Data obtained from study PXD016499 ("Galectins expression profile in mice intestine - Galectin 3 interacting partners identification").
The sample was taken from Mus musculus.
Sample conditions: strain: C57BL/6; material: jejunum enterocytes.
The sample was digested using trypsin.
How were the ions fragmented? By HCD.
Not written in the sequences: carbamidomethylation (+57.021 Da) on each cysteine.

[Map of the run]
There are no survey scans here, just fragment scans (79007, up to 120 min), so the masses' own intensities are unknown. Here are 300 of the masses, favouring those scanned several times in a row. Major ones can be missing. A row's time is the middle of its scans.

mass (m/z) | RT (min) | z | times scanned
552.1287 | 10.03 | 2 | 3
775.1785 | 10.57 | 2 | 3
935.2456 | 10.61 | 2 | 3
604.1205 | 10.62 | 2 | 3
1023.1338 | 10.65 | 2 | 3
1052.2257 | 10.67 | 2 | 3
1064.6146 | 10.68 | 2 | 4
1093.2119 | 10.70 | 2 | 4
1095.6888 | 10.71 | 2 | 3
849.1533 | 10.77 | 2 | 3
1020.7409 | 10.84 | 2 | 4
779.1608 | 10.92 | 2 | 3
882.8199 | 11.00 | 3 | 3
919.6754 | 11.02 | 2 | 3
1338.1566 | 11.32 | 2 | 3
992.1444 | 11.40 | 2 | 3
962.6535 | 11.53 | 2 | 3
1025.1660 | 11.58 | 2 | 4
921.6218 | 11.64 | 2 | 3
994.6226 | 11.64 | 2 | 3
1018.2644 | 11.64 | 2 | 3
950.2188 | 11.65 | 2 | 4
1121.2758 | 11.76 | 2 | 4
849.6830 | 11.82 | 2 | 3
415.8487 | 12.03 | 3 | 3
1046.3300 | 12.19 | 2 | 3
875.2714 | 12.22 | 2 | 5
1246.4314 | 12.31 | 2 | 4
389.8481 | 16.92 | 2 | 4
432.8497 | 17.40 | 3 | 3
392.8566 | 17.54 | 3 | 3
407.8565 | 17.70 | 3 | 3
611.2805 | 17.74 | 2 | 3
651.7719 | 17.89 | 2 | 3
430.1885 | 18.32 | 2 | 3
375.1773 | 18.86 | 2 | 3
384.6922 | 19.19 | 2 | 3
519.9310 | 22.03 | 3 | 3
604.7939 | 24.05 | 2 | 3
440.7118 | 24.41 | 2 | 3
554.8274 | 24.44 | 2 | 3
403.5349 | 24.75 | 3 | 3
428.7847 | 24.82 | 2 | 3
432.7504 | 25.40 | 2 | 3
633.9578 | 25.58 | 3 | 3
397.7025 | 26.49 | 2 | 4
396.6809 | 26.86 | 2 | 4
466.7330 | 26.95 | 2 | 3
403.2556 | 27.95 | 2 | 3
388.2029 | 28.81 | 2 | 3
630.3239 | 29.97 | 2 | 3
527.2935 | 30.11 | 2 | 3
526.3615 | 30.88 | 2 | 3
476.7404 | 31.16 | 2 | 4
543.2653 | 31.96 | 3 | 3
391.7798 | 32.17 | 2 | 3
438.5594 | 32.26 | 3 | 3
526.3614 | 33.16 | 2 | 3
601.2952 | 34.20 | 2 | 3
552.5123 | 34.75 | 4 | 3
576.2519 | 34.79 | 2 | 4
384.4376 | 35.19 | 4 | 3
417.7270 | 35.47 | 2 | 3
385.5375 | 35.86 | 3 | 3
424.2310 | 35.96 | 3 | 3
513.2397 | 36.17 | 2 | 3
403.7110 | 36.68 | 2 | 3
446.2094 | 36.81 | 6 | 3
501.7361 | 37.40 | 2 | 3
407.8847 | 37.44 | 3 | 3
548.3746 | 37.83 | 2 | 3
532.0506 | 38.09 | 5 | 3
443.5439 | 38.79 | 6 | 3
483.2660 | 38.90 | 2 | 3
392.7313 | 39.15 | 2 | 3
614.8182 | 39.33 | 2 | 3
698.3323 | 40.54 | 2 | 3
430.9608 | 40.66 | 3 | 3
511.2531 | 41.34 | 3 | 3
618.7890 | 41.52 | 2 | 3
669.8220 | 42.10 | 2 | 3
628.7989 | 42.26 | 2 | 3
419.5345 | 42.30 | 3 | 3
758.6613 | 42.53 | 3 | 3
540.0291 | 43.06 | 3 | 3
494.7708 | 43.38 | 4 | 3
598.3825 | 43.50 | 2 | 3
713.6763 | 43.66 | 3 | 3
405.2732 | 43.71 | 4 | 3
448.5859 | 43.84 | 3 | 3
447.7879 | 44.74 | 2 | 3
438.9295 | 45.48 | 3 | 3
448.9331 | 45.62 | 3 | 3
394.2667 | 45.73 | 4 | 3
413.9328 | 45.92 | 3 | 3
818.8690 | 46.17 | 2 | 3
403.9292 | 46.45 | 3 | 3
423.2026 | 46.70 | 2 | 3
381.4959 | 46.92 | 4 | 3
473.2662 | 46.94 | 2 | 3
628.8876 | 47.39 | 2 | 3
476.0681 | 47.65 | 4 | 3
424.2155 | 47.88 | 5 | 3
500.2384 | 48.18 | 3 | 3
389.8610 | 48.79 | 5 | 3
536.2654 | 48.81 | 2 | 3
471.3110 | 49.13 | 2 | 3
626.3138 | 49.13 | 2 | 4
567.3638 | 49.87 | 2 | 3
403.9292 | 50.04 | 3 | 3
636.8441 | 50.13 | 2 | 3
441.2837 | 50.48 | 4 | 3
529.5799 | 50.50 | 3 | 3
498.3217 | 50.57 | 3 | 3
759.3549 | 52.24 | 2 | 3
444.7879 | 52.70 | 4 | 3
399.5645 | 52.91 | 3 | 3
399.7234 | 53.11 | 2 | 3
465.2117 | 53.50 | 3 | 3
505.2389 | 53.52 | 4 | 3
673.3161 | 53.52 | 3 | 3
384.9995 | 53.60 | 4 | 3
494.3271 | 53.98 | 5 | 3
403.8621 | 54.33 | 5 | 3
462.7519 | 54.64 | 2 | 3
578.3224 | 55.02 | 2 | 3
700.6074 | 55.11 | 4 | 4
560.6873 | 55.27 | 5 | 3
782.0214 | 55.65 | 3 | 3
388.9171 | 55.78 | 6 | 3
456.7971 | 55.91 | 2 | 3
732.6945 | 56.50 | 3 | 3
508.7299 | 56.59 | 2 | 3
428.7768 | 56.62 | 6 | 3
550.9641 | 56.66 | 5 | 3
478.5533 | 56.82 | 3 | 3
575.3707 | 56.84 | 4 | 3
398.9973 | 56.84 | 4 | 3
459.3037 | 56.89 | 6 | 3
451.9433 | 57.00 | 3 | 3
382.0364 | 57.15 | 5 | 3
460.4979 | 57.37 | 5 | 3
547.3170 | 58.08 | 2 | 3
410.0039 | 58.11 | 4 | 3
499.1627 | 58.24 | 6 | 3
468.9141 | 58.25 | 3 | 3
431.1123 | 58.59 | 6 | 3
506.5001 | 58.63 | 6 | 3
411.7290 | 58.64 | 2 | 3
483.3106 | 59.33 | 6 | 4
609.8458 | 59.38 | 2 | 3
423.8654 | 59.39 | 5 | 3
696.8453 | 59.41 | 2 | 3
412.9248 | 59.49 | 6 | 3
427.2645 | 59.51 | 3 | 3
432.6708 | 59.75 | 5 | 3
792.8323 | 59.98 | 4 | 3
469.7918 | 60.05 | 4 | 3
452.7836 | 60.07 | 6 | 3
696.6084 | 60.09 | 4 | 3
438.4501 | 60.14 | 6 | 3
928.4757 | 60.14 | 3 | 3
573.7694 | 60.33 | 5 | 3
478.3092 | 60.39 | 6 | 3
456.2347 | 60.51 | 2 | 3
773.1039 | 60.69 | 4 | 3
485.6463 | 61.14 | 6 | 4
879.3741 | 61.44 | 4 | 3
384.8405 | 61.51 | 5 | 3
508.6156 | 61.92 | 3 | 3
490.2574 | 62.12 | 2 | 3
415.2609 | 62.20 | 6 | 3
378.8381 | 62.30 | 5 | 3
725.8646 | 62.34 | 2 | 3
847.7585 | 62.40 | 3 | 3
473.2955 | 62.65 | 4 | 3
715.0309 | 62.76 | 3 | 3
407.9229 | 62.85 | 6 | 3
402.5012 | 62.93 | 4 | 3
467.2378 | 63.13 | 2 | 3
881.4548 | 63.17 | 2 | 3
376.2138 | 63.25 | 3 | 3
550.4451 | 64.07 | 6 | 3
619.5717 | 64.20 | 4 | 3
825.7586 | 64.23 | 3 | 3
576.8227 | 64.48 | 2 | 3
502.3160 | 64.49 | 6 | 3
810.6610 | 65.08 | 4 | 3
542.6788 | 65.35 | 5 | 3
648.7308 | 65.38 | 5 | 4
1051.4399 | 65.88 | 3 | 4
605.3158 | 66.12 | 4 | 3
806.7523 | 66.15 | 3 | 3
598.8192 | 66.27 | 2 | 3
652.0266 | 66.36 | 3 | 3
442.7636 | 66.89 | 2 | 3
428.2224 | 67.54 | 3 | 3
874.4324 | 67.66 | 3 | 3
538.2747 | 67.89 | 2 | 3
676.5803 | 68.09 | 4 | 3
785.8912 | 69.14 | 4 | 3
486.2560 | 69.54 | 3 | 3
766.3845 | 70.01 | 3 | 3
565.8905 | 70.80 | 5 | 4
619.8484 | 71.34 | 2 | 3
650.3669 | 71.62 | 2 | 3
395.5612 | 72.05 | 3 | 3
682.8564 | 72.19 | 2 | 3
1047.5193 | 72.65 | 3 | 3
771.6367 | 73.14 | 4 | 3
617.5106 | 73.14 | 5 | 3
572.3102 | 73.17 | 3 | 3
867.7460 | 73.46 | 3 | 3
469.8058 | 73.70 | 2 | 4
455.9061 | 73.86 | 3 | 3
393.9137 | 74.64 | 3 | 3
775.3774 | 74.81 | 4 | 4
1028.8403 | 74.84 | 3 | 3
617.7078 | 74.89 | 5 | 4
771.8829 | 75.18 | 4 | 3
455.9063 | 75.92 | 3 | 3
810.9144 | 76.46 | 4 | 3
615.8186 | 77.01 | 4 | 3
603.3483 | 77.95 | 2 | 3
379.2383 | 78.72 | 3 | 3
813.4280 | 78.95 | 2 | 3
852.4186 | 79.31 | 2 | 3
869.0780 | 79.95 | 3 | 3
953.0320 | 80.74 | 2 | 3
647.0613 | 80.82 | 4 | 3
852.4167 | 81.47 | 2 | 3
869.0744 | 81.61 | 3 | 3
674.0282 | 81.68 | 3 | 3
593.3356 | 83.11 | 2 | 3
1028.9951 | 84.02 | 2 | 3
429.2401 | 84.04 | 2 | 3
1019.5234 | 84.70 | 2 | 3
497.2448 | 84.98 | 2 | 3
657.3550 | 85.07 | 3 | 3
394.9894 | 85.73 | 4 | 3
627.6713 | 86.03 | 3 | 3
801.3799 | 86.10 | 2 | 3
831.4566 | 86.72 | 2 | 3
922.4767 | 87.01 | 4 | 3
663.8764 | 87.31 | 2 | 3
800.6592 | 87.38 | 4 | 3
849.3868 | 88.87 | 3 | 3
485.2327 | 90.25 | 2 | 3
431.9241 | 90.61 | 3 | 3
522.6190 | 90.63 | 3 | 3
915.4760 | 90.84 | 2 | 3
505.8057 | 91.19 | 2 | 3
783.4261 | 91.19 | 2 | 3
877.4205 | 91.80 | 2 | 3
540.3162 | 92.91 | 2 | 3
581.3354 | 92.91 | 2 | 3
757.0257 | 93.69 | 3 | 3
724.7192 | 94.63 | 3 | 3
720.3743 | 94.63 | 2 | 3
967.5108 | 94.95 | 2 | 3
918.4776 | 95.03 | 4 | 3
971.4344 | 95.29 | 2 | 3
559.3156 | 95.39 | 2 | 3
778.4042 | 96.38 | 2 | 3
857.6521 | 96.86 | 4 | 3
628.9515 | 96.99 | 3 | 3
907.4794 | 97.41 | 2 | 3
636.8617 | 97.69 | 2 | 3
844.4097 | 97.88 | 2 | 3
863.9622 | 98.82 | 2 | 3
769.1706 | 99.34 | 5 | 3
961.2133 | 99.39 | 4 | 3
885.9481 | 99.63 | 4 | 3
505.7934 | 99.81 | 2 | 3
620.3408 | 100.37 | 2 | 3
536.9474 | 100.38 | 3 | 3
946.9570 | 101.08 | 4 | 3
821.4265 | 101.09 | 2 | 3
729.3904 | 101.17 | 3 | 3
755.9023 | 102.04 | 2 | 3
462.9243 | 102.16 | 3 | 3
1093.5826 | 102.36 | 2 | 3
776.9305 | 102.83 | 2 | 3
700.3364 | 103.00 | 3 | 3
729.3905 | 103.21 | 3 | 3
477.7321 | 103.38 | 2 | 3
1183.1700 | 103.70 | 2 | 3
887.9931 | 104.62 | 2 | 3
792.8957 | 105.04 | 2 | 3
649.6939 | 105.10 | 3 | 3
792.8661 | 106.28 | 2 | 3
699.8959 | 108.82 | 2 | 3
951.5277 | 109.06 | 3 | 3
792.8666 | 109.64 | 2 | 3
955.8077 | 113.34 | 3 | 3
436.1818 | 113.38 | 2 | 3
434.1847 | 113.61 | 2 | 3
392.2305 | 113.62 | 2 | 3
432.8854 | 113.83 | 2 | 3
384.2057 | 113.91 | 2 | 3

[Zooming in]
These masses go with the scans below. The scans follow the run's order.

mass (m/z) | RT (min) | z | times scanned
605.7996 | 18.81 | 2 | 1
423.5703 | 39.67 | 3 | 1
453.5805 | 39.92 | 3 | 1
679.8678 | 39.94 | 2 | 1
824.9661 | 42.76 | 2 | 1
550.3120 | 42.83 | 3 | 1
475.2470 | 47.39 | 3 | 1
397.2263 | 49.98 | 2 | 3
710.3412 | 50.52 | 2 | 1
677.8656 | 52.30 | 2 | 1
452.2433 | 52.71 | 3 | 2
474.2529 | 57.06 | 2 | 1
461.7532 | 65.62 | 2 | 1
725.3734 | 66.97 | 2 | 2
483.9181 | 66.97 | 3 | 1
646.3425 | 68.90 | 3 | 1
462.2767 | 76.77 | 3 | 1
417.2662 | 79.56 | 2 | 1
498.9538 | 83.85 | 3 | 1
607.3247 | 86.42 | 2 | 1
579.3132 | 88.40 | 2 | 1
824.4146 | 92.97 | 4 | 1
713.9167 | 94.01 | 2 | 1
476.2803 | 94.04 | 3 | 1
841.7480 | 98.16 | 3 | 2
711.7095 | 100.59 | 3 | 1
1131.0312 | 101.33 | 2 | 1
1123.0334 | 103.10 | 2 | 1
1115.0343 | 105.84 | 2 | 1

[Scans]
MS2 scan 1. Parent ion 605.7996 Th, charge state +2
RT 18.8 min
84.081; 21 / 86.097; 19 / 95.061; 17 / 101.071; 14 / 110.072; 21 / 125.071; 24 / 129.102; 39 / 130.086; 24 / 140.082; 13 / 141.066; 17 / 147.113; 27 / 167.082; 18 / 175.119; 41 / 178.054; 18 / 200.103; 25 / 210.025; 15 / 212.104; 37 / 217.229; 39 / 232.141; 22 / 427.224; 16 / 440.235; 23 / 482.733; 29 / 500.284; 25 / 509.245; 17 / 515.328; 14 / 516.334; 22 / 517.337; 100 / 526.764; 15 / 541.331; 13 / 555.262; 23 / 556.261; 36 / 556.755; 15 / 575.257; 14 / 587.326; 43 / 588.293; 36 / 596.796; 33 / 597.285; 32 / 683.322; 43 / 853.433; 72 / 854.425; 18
Ion assignments: {"175.119": "y1", "232.141": "y2", "440.235": "y4", "555.262": "y5", "683.322": "y6", "853.433": "y8", "427.224": "y8++", "526.764": "y10++", "482.733": "y9-NH3++", "141.066": "b2-H2O", "212.104": "b3-H2O", "596.796": "precursor-H2O++", "597.285": "precursor-NH3++", "200.103": "internal AQ", "86.097": "immonium L/I", "101.071": "immonium Q", "110.072": "immonium H"}
Interpretation: GTAQGLQDAHGR
Estimated probability: 99%

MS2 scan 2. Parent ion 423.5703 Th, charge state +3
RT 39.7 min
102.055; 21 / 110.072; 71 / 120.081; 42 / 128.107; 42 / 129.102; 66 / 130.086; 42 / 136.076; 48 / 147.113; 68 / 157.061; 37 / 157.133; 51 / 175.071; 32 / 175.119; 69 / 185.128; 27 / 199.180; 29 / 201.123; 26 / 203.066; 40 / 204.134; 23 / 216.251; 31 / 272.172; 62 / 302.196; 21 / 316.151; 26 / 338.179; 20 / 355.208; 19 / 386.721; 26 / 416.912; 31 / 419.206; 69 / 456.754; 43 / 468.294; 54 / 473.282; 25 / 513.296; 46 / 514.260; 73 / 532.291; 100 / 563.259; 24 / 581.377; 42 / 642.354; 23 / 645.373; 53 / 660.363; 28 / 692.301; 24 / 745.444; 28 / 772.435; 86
Ion assignments: {"147.113": "y1", "468.294": "y4", "642.354": "y6", "514.260": "b4", "129.102": "y1-H2O", "130.086": "y1-NH3", "201.123": "y2-NH3", "272.172": "a2", "316.151": "internal TVD", "110.072": "immonium H"}
Interpretation: [+42.0106]-RTVDLSSHLAK
Estimated probability: 35%

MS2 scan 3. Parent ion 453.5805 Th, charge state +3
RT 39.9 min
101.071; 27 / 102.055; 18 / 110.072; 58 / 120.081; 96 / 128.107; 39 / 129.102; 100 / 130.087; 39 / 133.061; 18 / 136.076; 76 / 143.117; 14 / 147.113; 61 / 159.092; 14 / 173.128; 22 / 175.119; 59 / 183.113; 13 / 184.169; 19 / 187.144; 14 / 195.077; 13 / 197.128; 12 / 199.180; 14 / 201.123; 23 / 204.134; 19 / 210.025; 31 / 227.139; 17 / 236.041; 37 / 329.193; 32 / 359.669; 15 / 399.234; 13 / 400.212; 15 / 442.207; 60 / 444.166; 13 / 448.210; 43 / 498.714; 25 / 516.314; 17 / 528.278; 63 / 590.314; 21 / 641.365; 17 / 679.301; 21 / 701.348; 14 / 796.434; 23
Ion assignments: {"147.113": "y1", "590.314": "y5", "399.234": "b3", "528.278": "b4", "641.365": "b5", "129.102": "y1-H2O", "130.087": "y1-NH3", "701.348": "y6-NH3", "101.071": "immonium Q", "102.055": "immonium E"}
Interpretation: RIEELQDSLQK
Estimated probability: 99%

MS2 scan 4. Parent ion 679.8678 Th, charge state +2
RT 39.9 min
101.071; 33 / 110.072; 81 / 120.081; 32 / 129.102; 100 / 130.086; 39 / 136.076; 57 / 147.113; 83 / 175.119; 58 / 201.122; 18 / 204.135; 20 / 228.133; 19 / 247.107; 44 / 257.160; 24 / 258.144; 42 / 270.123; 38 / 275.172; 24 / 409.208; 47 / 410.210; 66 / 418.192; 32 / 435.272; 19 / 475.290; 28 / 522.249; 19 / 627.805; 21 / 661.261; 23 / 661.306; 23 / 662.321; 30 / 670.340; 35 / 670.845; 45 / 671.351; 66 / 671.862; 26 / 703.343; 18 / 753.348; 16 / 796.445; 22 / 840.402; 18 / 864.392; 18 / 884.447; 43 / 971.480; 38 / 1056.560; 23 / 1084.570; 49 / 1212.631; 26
Ion assignments: {"147.113": "y1", "275.172": "y2", "475.290": "y4", "884.447": "b7", "971.480": "b8", "1084.570": "b9", "1212.631": "b10", "129.102": "y1-H2O", "130.086": "y1-NH3", "257.160": "y2-H2O", "258.144": "y2-NH3", "671.351": "precursor-NH3++", "101.071": "immonium Q"}
Interpretation: RIEELQDSLQK
Estimated probability: 90%

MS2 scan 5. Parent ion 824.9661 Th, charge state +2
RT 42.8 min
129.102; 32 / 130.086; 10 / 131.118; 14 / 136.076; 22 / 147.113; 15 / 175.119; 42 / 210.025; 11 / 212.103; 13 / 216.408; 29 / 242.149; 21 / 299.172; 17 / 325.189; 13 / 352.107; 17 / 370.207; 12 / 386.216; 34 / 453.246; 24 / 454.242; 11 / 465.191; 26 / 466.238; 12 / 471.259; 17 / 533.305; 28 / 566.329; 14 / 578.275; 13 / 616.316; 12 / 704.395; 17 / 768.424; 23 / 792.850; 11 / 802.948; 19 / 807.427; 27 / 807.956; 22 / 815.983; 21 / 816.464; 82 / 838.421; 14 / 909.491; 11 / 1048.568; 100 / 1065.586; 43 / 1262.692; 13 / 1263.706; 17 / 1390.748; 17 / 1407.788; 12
Ion assignments: {"175.119": "y1", "386.216": "y3", "1065.586": "y9", "533.305": "y9++", "1407.788": "y13", "704.395": "y13++", "768.424": "y14++", "242.149": "b2", "299.172": "b3", "370.207": "b4", "471.259": "b5", "1263.706": "b12", "838.421": "y7-NH3", "1048.568": "y9-NH3", "1262.692": "y11-NH3", "1390.748": "y13-NH3", "453.246": "b5-H2O", "566.329": "b6-H2O", "816.464": "precursor-NH3++", "212.103": "internal PN", "325.189": "internal PIN"}
Interpretation: IQGATIPINQARPNR
Estimated probability: 99%

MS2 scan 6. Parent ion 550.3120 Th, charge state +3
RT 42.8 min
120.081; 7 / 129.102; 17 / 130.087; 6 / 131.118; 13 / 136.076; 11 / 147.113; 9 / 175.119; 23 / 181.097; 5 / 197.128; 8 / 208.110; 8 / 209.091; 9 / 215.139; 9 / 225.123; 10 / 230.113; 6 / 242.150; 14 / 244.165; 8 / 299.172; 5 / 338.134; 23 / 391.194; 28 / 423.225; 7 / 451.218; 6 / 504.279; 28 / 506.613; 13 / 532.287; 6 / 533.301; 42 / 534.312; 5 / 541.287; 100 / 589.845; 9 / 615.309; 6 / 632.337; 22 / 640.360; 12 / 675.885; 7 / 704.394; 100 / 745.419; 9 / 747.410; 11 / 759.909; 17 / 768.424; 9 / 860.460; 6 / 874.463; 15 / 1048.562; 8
The same neutral mass as scan 5, in a different charge state and at about the same time. Shared peaks include that scan's b2, b3, y1, y9++, y13++ and y14++.
Ion assignments: {"175.119": "y1", "533.301": "y9++", "589.845": "y10++", "640.360": "y11++", "675.885": "y12++", "704.394": "y13++", "768.424": "y14++", "242.150": "b2", "299.172": "b3", "1048.562": "y9-NH3", "759.909": "y14-NH3++", "225.123": "b2-NH3", "230.113": "internal GAT"}
Interpretation: IQGATIPINQARPNR
Estimated probability: 99%

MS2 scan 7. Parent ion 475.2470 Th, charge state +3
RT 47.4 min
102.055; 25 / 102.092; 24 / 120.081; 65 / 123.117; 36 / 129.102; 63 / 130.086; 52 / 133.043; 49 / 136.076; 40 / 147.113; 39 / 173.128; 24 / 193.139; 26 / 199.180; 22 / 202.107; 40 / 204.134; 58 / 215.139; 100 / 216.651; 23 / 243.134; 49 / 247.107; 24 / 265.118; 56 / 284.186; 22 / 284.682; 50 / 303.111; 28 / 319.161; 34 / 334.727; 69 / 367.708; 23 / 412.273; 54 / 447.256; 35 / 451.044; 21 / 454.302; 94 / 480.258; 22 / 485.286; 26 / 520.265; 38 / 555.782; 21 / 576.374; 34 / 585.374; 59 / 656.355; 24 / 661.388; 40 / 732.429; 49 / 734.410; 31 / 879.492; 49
Ion assignments: {"147.113": "y1", "204.134": "y2", "319.161": "y3", "447.256": "y4", "661.388": "y6", "732.429": "y7", "879.492": "y8", "520.265": "y9++", "555.782": "y10++", "243.134": "b2", "129.102": "y1-H2O", "130.086": "y1-NH3", "215.139": "a2", "303.111": "internal AAC", "102.055": "immonium E", "120.081": "immonium F", "133.043": "immonium C(cam)"}
Interpretation: IEAACFATIKDGK
Estimated probability: 99%

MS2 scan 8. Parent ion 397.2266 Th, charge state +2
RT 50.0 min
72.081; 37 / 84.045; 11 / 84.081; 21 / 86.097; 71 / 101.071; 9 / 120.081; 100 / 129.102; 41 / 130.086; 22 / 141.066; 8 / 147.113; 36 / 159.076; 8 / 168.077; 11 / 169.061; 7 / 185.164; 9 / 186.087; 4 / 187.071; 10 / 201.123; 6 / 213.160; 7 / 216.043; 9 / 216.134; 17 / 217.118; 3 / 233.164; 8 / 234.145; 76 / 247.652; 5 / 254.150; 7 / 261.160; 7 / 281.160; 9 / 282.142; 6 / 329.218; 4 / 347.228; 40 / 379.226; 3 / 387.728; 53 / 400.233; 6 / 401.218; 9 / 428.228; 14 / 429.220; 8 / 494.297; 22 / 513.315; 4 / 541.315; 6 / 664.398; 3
Ion assignments: {"147.113": "y1", "234.145": "y2", "347.228": "y3", "494.297": "y4", "247.652": "y4++", "664.398": "y6", "187.071": "b2", "129.102": "y1-H2O", "130.086": "y1-NH3", "216.134": "y2-H2O", "217.118": "y2-NH3", "329.218": "y3-H2O", "169.061": "b2-H2O", "282.142": "b3-H2O", "159.076": "a2", "201.123": "internal IS", "233.164": "internal IF-CO", "261.160": "internal IF", "84.045": "immonium E-H2O", "84.081": "immonium K-NH3", "86.097": "immonium L/I", "120.081": "immonium F"}
Interpretation: EGIFISK
Estimated probability: 98%

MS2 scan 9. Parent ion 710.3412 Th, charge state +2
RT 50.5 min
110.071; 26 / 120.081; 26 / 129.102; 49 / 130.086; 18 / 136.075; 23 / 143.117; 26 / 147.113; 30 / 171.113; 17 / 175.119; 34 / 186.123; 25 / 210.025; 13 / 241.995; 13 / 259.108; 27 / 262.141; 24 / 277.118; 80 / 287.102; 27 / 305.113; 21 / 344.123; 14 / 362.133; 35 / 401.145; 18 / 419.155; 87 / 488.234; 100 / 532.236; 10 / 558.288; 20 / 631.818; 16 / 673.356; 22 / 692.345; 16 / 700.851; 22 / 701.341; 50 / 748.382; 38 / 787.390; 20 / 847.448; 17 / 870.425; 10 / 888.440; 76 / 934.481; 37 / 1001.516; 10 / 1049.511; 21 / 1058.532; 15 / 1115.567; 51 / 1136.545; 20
Ion assignments: {"147.113": "y1", "262.141": "y2", "488.234": "y4", "673.356": "y6", "787.390": "y7", "888.440": "y8", "1001.516": "y9", "1058.532": "y10", "1115.567": "y11", "558.288": "y11++", "631.818": "y12++", "305.113": "b2", "362.133": "b3", "419.155": "b4", "532.236": "b5", "129.102": "y1-H2O", "130.086": "y1-NH3", "870.425": "y8-H2O", "287.102": "b2-H2O", "344.123": "b3-H2O", "401.145": "b4-H2O", "277.118": "a2", "701.341": "precursor-H2O++", "143.117": "internal GI-CO", "171.113": "internal GI", "186.123": "internal GK", "120.081": "immonium F"}
Interpretation: [+42.0106]-DFGGITNGKPEDK
Estimated probability: 80%

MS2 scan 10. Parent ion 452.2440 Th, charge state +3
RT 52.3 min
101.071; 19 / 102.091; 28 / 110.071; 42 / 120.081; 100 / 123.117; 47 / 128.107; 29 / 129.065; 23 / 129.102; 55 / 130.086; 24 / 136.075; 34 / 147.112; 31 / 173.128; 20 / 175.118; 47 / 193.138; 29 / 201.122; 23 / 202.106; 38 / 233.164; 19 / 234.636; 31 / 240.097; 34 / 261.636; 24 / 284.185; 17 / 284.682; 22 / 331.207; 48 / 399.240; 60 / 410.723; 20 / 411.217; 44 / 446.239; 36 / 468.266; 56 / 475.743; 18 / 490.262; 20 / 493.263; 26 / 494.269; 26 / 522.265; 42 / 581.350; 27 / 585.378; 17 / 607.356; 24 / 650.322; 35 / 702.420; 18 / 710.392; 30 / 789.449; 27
Ion assignments: {"175.118": "y1", "331.207": "y3", "468.266": "y4", "234.636": "y4++", "581.350": "y5", "710.392": "y6", "493.263": "y8++", "410.723": "y7-H2O++", "411.217": "y7-NH3++", "240.097": "b2-NH3", "101.071": "a1", "446.239": "precursor-H2O+++", "110.071": "immonium H", "120.081": "immonium F"}
Interpretation: QQLFQELHGVR
Estimated probability: 99%

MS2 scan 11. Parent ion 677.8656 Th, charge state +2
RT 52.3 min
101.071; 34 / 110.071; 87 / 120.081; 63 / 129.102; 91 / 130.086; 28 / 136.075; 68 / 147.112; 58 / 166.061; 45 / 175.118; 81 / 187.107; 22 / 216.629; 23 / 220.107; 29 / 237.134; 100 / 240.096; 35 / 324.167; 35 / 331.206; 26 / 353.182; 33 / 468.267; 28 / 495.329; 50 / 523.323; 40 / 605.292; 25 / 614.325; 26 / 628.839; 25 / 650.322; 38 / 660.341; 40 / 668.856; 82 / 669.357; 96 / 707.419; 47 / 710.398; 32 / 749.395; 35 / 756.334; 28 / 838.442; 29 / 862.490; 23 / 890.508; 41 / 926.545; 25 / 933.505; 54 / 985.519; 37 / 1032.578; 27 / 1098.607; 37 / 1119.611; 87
The same neutral mass as scan 10, in a different charge state and at about the same time. Recurring here: scan 10's y1, y3, y4 and y6.
Ion assignments: {"175.118": "y1", "331.206": "y3", "468.267": "y4", "710.398": "y6", "838.442": "y7", "985.519": "y8", "1098.607": "y9", "240.096": "b2-NH3", "353.182": "b3-NH3", "101.071": "a1", "668.856": "precursor-H2O++", "669.357": "precursor-NH3++", "110.071": "immonium H", "120.081": "immonium F"}
Interpretation: QQLFQELHGVR
Estimated probability: 99%

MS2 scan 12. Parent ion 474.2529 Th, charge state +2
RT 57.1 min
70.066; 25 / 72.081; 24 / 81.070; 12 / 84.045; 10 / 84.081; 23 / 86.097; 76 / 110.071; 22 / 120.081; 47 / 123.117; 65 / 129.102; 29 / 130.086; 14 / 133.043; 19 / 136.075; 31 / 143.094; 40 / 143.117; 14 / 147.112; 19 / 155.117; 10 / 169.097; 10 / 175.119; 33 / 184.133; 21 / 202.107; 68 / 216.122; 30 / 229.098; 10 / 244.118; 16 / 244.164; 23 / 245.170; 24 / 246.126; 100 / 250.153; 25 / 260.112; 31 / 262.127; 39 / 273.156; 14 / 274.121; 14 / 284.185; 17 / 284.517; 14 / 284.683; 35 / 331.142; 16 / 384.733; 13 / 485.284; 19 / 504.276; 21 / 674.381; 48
Ion assignments: {"175.119": "y1", "504.276": "y4", "674.381": "y6", "274.121": "b2", "331.142": "b3", "133.043": "a1", "246.126": "a2", "84.045": "immonium E-H2O", "86.097": "immonium L/I"}
Interpretation: CLGISLER
Estimated probability: 40%

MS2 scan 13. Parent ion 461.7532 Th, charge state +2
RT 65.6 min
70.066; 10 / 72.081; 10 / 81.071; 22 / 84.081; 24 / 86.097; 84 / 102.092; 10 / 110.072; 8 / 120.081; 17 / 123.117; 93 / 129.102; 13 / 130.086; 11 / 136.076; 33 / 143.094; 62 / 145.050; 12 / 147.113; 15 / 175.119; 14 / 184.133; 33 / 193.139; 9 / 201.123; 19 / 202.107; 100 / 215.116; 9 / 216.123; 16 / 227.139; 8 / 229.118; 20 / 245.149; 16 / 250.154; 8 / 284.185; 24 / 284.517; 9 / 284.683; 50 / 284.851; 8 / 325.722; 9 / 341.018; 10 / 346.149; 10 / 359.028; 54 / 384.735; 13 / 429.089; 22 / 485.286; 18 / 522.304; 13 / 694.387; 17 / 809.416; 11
Ion assignments: {"175.119": "y1", "522.304": "y4", "694.387": "y6", "809.416": "y7", "229.118": "b2", "201.123": "a2", "86.097": "immonium L/I", "120.081": "immonium F"}
Interpretation: IDTASLFR
Estimated probability: 70%

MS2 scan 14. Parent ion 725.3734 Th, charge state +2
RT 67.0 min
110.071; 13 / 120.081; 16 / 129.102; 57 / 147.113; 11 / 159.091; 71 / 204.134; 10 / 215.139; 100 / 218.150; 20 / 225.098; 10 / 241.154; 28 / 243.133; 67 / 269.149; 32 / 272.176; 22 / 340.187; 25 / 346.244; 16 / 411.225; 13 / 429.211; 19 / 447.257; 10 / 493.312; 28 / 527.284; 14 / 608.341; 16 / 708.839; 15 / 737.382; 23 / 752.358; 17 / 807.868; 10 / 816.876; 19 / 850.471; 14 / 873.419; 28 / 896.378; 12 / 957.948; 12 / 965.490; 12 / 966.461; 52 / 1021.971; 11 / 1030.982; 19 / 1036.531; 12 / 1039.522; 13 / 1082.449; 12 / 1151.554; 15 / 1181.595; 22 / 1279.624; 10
Compared with scan 7, the neutral mass is about 26.01 Da heavier. Recurring here: that scan's y1, y2 and y4. Shifted by that mass: that scan's b2 to 269.149.
Ion assignments: {"147.113": "y1", "204.134": "y2", "447.257": "y4", "1039.522": "y9", "1181.595": "y11", "269.149": "b2", "340.187": "b3", "411.225": "b4", "129.102": "y1-H2O", "241.154": "a2", "120.081": "immonium F"}
Interpretation: [+26.0157]-IEAACFATIKDGK
Estimated probability: 85%

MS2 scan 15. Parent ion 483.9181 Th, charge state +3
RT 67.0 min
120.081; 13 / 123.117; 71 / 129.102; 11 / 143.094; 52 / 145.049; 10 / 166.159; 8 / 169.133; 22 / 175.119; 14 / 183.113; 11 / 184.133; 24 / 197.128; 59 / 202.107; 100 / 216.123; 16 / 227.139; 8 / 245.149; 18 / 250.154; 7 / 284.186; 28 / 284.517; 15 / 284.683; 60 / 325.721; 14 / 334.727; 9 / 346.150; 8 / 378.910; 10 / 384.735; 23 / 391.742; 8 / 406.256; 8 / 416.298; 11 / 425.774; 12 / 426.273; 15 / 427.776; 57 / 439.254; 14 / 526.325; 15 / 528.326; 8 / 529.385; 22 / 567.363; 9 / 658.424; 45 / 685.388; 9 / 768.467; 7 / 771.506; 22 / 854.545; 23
Ion assignments: none
Interpretation: unidentified

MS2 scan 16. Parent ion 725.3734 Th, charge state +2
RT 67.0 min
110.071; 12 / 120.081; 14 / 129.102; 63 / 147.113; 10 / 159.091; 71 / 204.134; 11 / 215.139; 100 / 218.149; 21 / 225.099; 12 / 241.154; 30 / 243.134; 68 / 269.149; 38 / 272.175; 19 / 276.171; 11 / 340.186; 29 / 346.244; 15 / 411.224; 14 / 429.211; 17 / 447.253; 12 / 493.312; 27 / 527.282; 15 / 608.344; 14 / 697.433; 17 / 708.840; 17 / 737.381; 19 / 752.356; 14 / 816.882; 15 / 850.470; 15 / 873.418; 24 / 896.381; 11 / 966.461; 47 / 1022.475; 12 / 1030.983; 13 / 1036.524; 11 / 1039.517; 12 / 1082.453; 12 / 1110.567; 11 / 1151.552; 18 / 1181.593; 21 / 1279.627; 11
The same precursor as scan 14 and at about the same time. Recurring here: that scan's b2, b3, b4, y1, y2, y4, y9 and y11.
Ion assignments: {"147.113": "y1", "204.134": "y2", "447.253": "y4", "1039.517": "y9", "1110.567": "y10", "1181.593": "y11", "269.149": "b2", "340.186": "b3", "411.224": "b4", "129.102": "y1-H2O", "241.154": "a2", "120.081": "immonium F"}
Interpretation: [+26.0157]-IEAACFATIKDGK
Estimated probability: 80%

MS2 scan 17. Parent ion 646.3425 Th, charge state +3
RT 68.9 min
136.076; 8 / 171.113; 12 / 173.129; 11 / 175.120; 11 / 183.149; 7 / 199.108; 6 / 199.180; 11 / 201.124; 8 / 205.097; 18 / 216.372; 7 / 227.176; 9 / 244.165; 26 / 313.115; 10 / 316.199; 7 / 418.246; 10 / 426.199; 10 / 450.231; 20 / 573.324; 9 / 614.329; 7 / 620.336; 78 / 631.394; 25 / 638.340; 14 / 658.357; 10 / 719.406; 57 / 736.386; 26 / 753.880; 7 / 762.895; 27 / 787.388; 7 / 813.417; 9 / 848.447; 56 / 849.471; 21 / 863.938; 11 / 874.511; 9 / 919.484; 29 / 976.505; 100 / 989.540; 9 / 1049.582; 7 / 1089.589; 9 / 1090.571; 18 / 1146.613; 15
Ion assignments: {"175.120": "y1", "631.394": "y5", "316.199": "y5++", "874.511": "y8", "989.540": "y9", "1090.571": "y10", "614.329": "y11++", "762.895": "y14++", "813.417": "y15++", "863.938": "y16++", "418.246": "y3-NH3", "753.880": "y14-H2O++", "183.149": "a2"}
Interpretation: LPTTPEAHTDGSVPVFIR
Estimated probability: 99%

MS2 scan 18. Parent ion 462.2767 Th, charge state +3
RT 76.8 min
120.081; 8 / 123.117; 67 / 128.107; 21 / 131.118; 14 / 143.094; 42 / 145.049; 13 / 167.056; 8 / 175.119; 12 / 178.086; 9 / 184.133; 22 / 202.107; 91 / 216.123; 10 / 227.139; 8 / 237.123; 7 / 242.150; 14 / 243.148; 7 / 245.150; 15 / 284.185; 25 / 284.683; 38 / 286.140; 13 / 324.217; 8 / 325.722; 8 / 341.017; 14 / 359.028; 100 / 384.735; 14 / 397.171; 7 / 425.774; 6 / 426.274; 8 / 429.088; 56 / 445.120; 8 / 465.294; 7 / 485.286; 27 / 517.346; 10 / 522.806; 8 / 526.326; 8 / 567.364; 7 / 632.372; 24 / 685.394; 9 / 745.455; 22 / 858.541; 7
Ion assignments: {"175.119": "y1", "517.346": "y4", "632.372": "y5", "745.455": "y6", "858.541": "y7", "465.294": "y8++", "522.806": "y9++", "242.150": "b2"}
Interpretation: LQVDALIDTIKR
Estimated probability: 90%

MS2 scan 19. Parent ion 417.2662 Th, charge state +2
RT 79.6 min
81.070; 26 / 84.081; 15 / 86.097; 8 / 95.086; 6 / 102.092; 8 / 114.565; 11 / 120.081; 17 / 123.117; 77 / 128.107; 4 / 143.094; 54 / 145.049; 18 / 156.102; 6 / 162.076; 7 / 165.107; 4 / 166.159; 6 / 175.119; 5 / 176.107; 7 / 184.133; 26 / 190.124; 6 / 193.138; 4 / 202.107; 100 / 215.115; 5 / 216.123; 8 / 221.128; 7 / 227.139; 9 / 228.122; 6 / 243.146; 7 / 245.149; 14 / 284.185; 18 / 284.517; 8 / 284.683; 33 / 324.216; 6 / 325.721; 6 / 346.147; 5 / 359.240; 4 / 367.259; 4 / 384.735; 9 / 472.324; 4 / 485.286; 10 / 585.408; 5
Ion assignments: {"175.119": "y1", "359.240": "y3", "472.324": "y4", "585.408": "y5", "221.128": "a2", "86.097": "immonium L/I", "120.081": "immonium F"}
Interpretation: FTLLALR
Estimated probability: 90%

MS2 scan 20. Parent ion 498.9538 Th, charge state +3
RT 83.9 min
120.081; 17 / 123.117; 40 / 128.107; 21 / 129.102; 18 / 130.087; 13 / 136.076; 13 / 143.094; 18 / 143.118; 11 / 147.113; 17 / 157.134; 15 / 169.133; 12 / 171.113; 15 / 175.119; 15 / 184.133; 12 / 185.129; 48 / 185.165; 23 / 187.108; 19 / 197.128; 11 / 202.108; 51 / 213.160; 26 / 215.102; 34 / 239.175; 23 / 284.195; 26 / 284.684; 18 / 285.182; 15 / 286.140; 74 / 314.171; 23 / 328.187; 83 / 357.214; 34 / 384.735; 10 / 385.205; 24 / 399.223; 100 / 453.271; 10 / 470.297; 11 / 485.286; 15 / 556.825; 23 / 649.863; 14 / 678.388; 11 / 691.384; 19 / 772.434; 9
Ion assignments: {"147.113": "y1", "556.825": "y10++", "649.863": "y11++", "678.388": "y12++", "197.128": "b2", "129.102": "y1-H2O", "130.087": "y1-NH3", "169.133": "a2"}
Interpretation: [+26.0157]-LGWVRPDLGQLSK
Estimated probability: 35%

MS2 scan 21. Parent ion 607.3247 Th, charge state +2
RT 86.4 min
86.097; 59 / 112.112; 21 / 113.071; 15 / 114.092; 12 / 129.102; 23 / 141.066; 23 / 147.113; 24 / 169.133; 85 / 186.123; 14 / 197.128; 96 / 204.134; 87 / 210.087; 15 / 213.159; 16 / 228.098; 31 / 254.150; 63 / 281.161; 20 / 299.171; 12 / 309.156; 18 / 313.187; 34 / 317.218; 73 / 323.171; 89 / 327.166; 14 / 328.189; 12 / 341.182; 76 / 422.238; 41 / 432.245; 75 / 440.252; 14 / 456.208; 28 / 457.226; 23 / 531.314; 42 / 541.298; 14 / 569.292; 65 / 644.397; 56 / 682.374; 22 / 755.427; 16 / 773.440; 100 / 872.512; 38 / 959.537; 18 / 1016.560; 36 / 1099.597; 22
Ion assignments: {"147.113": "y1", "204.134": "y2", "432.245": "y4", "129.102": "y1-H2O", "186.123": "y2-H2O", "114.092": "a1", "213.159": "a2", "328.189": "a3", "86.097": "immonium L/I"}
Interpretation: [+42.0106]-VVDALGNAIDGK
Estimated probability: 35%

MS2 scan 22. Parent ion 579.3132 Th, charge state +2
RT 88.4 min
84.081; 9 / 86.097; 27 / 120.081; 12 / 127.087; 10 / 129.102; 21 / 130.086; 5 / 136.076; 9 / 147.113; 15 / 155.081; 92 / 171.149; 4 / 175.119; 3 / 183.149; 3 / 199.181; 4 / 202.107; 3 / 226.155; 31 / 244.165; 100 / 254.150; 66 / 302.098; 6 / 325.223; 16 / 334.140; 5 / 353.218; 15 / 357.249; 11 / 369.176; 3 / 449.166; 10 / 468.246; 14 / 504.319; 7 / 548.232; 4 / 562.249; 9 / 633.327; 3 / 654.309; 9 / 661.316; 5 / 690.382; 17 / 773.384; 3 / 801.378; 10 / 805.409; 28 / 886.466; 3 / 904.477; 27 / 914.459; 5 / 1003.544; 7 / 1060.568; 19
Ion assignments: {"147.113": "y1", "244.165": "y2", "357.249": "y3", "504.319": "y4", "690.382": "y6", "805.409": "y7", "904.477": "y8", "1003.544": "y9", "1060.568": "y10", "155.081": "b2", "254.150": "b3", "353.218": "b4", "468.246": "b5", "654.309": "b7", "801.378": "b8", "914.459": "b9", "129.102": "y1-H2O", "130.086": "y1-NH3", "886.466": "y8-H2O", "127.087": "a2", "226.155": "a3", "325.223": "a4", "773.384": "a8", "302.098": "internal DGE", "334.140": "internal GEF", "449.166": "internal DGEF", "84.081": "immonium K-NH3", "86.097": "immonium L/I", "120.081": "immonium F"}
Interpretation: PGVVDGEFLPK
Estimated probability: 99%

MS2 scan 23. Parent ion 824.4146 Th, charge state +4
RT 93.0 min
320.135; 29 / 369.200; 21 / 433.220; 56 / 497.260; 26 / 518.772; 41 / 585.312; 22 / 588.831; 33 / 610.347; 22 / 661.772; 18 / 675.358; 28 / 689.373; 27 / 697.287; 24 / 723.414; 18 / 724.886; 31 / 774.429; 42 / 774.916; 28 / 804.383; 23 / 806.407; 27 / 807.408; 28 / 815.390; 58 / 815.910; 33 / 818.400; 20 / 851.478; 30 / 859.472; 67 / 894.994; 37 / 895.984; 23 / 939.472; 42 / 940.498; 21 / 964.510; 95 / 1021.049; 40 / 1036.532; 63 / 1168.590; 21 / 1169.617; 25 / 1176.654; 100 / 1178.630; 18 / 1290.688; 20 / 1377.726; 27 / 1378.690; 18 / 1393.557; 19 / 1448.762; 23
Ion assignments: {"369.200": "y3", "497.260": "y4", "610.347": "y5", "723.414": "y6", "851.478": "y7", "1176.654": "y10", "588.831": "y10++", "1290.688": "y11", "1377.726": "y12", "689.373": "y12++", "1448.762": "y13", "724.886": "y13++", "774.429": "y14++", "859.472": "y16++", "894.994": "y17++", "675.358": "b6", "804.383": "b7", "661.772": "b12++", "1393.557": "b13", "697.287": "b13++"}
Interpretation: KM[+15.9949]VNSVEGCADDALAGLVASNPDLQLLQGHR
Estimated probability: 99%

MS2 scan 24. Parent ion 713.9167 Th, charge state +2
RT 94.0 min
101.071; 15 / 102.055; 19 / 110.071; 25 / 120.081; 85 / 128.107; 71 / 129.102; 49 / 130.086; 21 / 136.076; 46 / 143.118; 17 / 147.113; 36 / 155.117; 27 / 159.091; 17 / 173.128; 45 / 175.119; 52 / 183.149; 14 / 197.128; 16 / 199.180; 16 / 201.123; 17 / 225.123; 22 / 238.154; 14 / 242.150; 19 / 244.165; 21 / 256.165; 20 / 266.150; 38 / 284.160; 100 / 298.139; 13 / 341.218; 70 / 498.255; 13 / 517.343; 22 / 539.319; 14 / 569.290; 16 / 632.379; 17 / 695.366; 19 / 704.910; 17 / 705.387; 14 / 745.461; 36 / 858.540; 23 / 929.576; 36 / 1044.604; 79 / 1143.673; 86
Against scan 18, the neutral mass is about 42.01 Da heavier. Shared peaks include that scan's y1, y4, y6 and y7. Moved by the same mass: scan 18's b2 to 284.160.
Ion assignments: {"175.119": "y1", "517.343": "y4", "745.461": "y6", "858.540": "y7", "929.576": "y8", "1044.604": "y9", "1143.673": "y10", "284.160": "b2", "498.255": "b4", "569.290": "b5", "266.150": "b2-H2O", "128.107": "a1", "256.165": "a2", "704.910": "precursor-H2O++", "101.071": "immonium Q"}
Interpretation: [+42.0106]-LQVDALIDTIKR
Estimated probability: 80%

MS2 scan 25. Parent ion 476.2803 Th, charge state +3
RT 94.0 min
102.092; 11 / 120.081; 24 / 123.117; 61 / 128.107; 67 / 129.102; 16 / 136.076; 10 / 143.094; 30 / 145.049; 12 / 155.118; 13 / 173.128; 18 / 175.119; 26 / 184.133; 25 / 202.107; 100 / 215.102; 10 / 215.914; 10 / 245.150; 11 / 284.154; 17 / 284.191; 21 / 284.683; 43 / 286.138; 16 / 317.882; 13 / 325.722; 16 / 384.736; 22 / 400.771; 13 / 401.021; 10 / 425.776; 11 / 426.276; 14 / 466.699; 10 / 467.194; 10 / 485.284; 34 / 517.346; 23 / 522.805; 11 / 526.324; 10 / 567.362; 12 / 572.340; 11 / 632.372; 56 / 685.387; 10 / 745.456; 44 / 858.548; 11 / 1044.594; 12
Relative to scan 18, this peptide measures about 42.01 Da heavier. The peaks in common include that scan's y1, y4, y5, y6, y7 and y9++.
Ion assignments: {"175.119": "y1", "517.346": "y4", "632.372": "y5", "745.456": "y6", "858.548": "y7", "522.805": "y9++", "572.340": "y10++", "128.107": "a1", "286.138": "internal VDA"}
Interpretation: [+42.0106]-LQVDALIDTIKR
Estimated probability: 85%

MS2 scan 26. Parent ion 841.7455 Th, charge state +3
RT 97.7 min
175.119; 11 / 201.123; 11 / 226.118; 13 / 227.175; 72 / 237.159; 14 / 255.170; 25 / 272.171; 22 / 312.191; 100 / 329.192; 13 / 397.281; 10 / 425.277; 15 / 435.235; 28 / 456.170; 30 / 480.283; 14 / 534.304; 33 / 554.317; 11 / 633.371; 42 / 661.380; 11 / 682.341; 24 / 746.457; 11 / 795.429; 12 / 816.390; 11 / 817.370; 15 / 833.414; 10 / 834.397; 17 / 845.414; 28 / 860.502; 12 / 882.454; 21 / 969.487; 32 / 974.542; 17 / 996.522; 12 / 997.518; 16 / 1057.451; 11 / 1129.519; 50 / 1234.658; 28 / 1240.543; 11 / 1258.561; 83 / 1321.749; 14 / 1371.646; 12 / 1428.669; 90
Ion assignments: {"175.119": "y1", "272.171": "y2", "435.235": "y3", "534.304": "y4", "633.371": "y5", "746.457": "y6", "860.502": "y7", "974.542": "y8", "1234.658": "y10", "845.414": "y14++", "834.397": "b8", "816.390": "b8-H2O", "817.370": "b8-NH3", "456.170": "internal PQDD"}
Interpretation: GDLSFTNVPQDDPYNNLVVYPR
Estimated probability: 90%

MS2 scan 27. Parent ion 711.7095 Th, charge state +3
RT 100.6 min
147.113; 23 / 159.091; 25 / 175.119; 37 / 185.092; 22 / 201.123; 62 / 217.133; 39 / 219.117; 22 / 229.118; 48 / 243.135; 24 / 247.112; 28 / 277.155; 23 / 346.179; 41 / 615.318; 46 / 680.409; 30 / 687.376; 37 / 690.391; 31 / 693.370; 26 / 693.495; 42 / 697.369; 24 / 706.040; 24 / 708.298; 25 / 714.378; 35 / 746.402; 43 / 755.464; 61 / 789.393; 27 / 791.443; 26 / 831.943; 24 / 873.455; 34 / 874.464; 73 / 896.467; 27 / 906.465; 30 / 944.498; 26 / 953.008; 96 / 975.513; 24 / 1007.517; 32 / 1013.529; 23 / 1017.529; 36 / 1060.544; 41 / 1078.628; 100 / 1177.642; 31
Ion assignments: {"175.119": "y1", "791.443": "y6", "906.465": "y7", "1007.517": "y8", "831.943": "y14++", "896.467": "y15++", "953.008": "y16++", "1017.529": "y17++", "229.118": "b2", "714.378": "b6", "1013.529": "b9", "944.498": "y16-NH3++", "201.123": "a2", "706.040": "precursor-NH3+++"}
Interpretation: VELESRLEGLTDEINFLR
Estimated probability: 99%

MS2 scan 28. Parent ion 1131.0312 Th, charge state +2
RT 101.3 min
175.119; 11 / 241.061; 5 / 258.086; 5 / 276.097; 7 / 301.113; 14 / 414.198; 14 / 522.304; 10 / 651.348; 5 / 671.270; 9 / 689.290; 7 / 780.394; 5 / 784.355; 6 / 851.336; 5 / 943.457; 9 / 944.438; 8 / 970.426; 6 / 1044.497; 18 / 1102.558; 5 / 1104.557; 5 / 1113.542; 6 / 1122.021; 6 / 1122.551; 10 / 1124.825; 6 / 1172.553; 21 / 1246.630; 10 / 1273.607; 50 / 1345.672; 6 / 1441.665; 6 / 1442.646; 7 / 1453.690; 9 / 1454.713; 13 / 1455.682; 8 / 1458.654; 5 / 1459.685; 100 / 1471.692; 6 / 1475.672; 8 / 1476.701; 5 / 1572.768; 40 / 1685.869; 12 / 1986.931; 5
Ion assignments: {"175.119": "y1", "522.304": "y4", "651.348": "y5", "780.394": "y6", "943.457": "y7", "1044.497": "y8", "1172.553": "y9", "1273.607": "y10", "1459.685": "y11", "1572.768": "y12", "1685.869": "y13", "276.097": "b2", "689.290": "b6", "1441.665": "y11-H2O", "1442.646": "y11-NH3", "258.086": "b2-H2O", "671.270": "b6-H2O", "784.355": "b7-H2O", "1122.021": "precursor-H2O++", "301.113": "internal GDQ", "414.198": "internal GDQL"}
Interpretation: GW[+31.9898]GDQLIWTQTYEEALYR
Estimated probability: 85%

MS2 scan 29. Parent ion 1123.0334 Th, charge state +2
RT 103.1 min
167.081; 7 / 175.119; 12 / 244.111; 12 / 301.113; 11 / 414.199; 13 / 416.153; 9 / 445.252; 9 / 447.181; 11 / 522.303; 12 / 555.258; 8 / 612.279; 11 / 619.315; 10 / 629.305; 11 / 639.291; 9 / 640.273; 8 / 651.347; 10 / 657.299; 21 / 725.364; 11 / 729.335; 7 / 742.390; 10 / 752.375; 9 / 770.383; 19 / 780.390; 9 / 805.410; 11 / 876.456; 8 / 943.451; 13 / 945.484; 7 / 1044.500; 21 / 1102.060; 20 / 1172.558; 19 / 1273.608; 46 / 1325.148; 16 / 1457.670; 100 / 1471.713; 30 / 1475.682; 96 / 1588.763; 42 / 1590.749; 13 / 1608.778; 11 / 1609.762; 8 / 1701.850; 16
Against scan 28, the neutral mass is about 16.00 Da lighter. Recurring here: scan 28's y1, y4, y5, y6, y7, y8, y9 and y10.
Ion assignments: {"175.119": "y1", "522.303": "y4", "651.347": "y5", "780.390": "y6", "943.451": "y7", "1044.500": "y8", "1172.558": "y9", "1273.608": "y10", "1475.682": "y11", "1588.763": "y12", "1701.850": "y13", "244.111": "b2", "416.153": "b4", "657.299": "b6", "770.383": "b7", "1457.670": "y11-H2O", "729.335": "y11-H2O++", "639.291": "b6-H2O", "640.273": "b6-NH3", "752.375": "b7-H2O", "629.305": "a6", "742.390": "a7", "301.113": "internal GDQ", "414.199": "internal GDQL"}
Interpretation: GWGDQLIW[+15.9949]TQTYEEALYR
Estimated probability: 90%

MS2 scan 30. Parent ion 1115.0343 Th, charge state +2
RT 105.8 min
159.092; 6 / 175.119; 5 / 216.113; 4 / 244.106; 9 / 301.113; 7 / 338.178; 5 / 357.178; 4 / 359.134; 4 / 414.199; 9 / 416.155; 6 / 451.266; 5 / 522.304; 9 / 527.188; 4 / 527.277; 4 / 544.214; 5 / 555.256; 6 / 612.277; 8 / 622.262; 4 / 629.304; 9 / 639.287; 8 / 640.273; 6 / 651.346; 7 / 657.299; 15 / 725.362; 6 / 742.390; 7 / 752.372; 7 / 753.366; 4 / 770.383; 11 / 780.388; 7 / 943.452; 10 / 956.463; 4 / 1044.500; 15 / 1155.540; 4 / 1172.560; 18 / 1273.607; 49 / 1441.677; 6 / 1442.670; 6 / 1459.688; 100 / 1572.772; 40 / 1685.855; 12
Relative to scan 29, the neutral mass is about 16.00 Da lighter. The peaks in common include that scan's y1, y4, y5, y6, y7, y8, y9 and y10. Moved by the same mass: that scan's y11 to 1459.688, y12 to 1572.772, y13 to 1685.855.
Ion assignments: {"175.119": "y1", "338.178": "y2", "451.266": "y3", "522.304": "y4", "651.346": "y5", "780.388": "y6", "943.452": "y7", "1044.500": "y8", "1172.560": "y9", "1273.607": "y10", "1459.688": "y11", "1572.772": "y12", "1685.855": "y13", "244.106": "b2", "416.155": "b4", "544.214": "b5", "657.299": "b6", "770.383": "b7", "956.463": "b8", "1155.540": "y9-NH3", "1441.677": "y11-H2O", "1442.670": "y11-NH3", "527.188": "b5-NH3", "639.287": "b6-H2O", "640.273": "b6-NH3", "752.372": "b7-H2O", "216.113": "a2", "629.304": "a6", "742.390": "a7", "301.113": "internal GDQ", "357.178": "internal DQL", "359.134": "internal WGD", "414.199": "internal GDQL", "159.092": "immonium W"}
Interpretation: GWGDQLIWTQTYEEALYR
Estimated probability: 99%

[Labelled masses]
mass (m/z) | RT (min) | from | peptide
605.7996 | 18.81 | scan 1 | GTAQGLQDAHGR
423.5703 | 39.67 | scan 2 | [+42.0106]-RTVDLSSHLAK (only a guess)
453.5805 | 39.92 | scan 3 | RIEELQDSLQK
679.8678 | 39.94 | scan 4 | RIEELQDSLQK
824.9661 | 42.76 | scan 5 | IQGATIPINQARPNR
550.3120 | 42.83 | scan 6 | IQGATIPINQARPNR
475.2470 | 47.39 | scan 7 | IEAACFATIKDGK
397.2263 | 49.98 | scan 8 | EGIFISK
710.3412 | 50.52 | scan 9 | [+42.0106]-DFGGITNGKPEDK (uncertain)
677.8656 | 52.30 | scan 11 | QQLFQELHGVR
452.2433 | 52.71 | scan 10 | QQLFQELHGVR
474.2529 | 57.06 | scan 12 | CLGISLER (only a guess)
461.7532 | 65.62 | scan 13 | IDTASLFR (uncertain)
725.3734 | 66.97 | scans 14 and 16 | [+26.0157]-IEAACFATIKDGK
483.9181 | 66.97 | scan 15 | unknown
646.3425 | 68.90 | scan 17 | LPTTPEAHTDGSVPVFIR
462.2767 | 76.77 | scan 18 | LQVDALIDTIKR
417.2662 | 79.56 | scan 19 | FTLLALR
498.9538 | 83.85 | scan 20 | [+26.0157]-LGWVRPDLGQLSK (only a guess)
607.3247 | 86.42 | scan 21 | [+42.0106]-VVDALGNAIDGK (only a guess)
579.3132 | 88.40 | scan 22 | PGVVDGEFLPK
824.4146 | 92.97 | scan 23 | KM[+15.9949]VNSVEGCADDALAGLVASNPDLQLLQGHR
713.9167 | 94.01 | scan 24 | [+42.0106]-LQVDALIDTIKR (uncertain)
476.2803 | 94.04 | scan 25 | [+42.0106]-LQVDALIDTIKR
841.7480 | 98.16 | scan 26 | GDLSFTNVPQDDPYNNLVVYPR
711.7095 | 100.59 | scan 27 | VELESRLEGLTDEINFLR
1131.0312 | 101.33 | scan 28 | GW[+31.9898]GDQLIWTQTYEEALYR
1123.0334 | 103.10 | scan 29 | GWGDQLIW[+15.9949]TQTYEEALYR
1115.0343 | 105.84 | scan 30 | GWGDQLIWTQTYEEALYR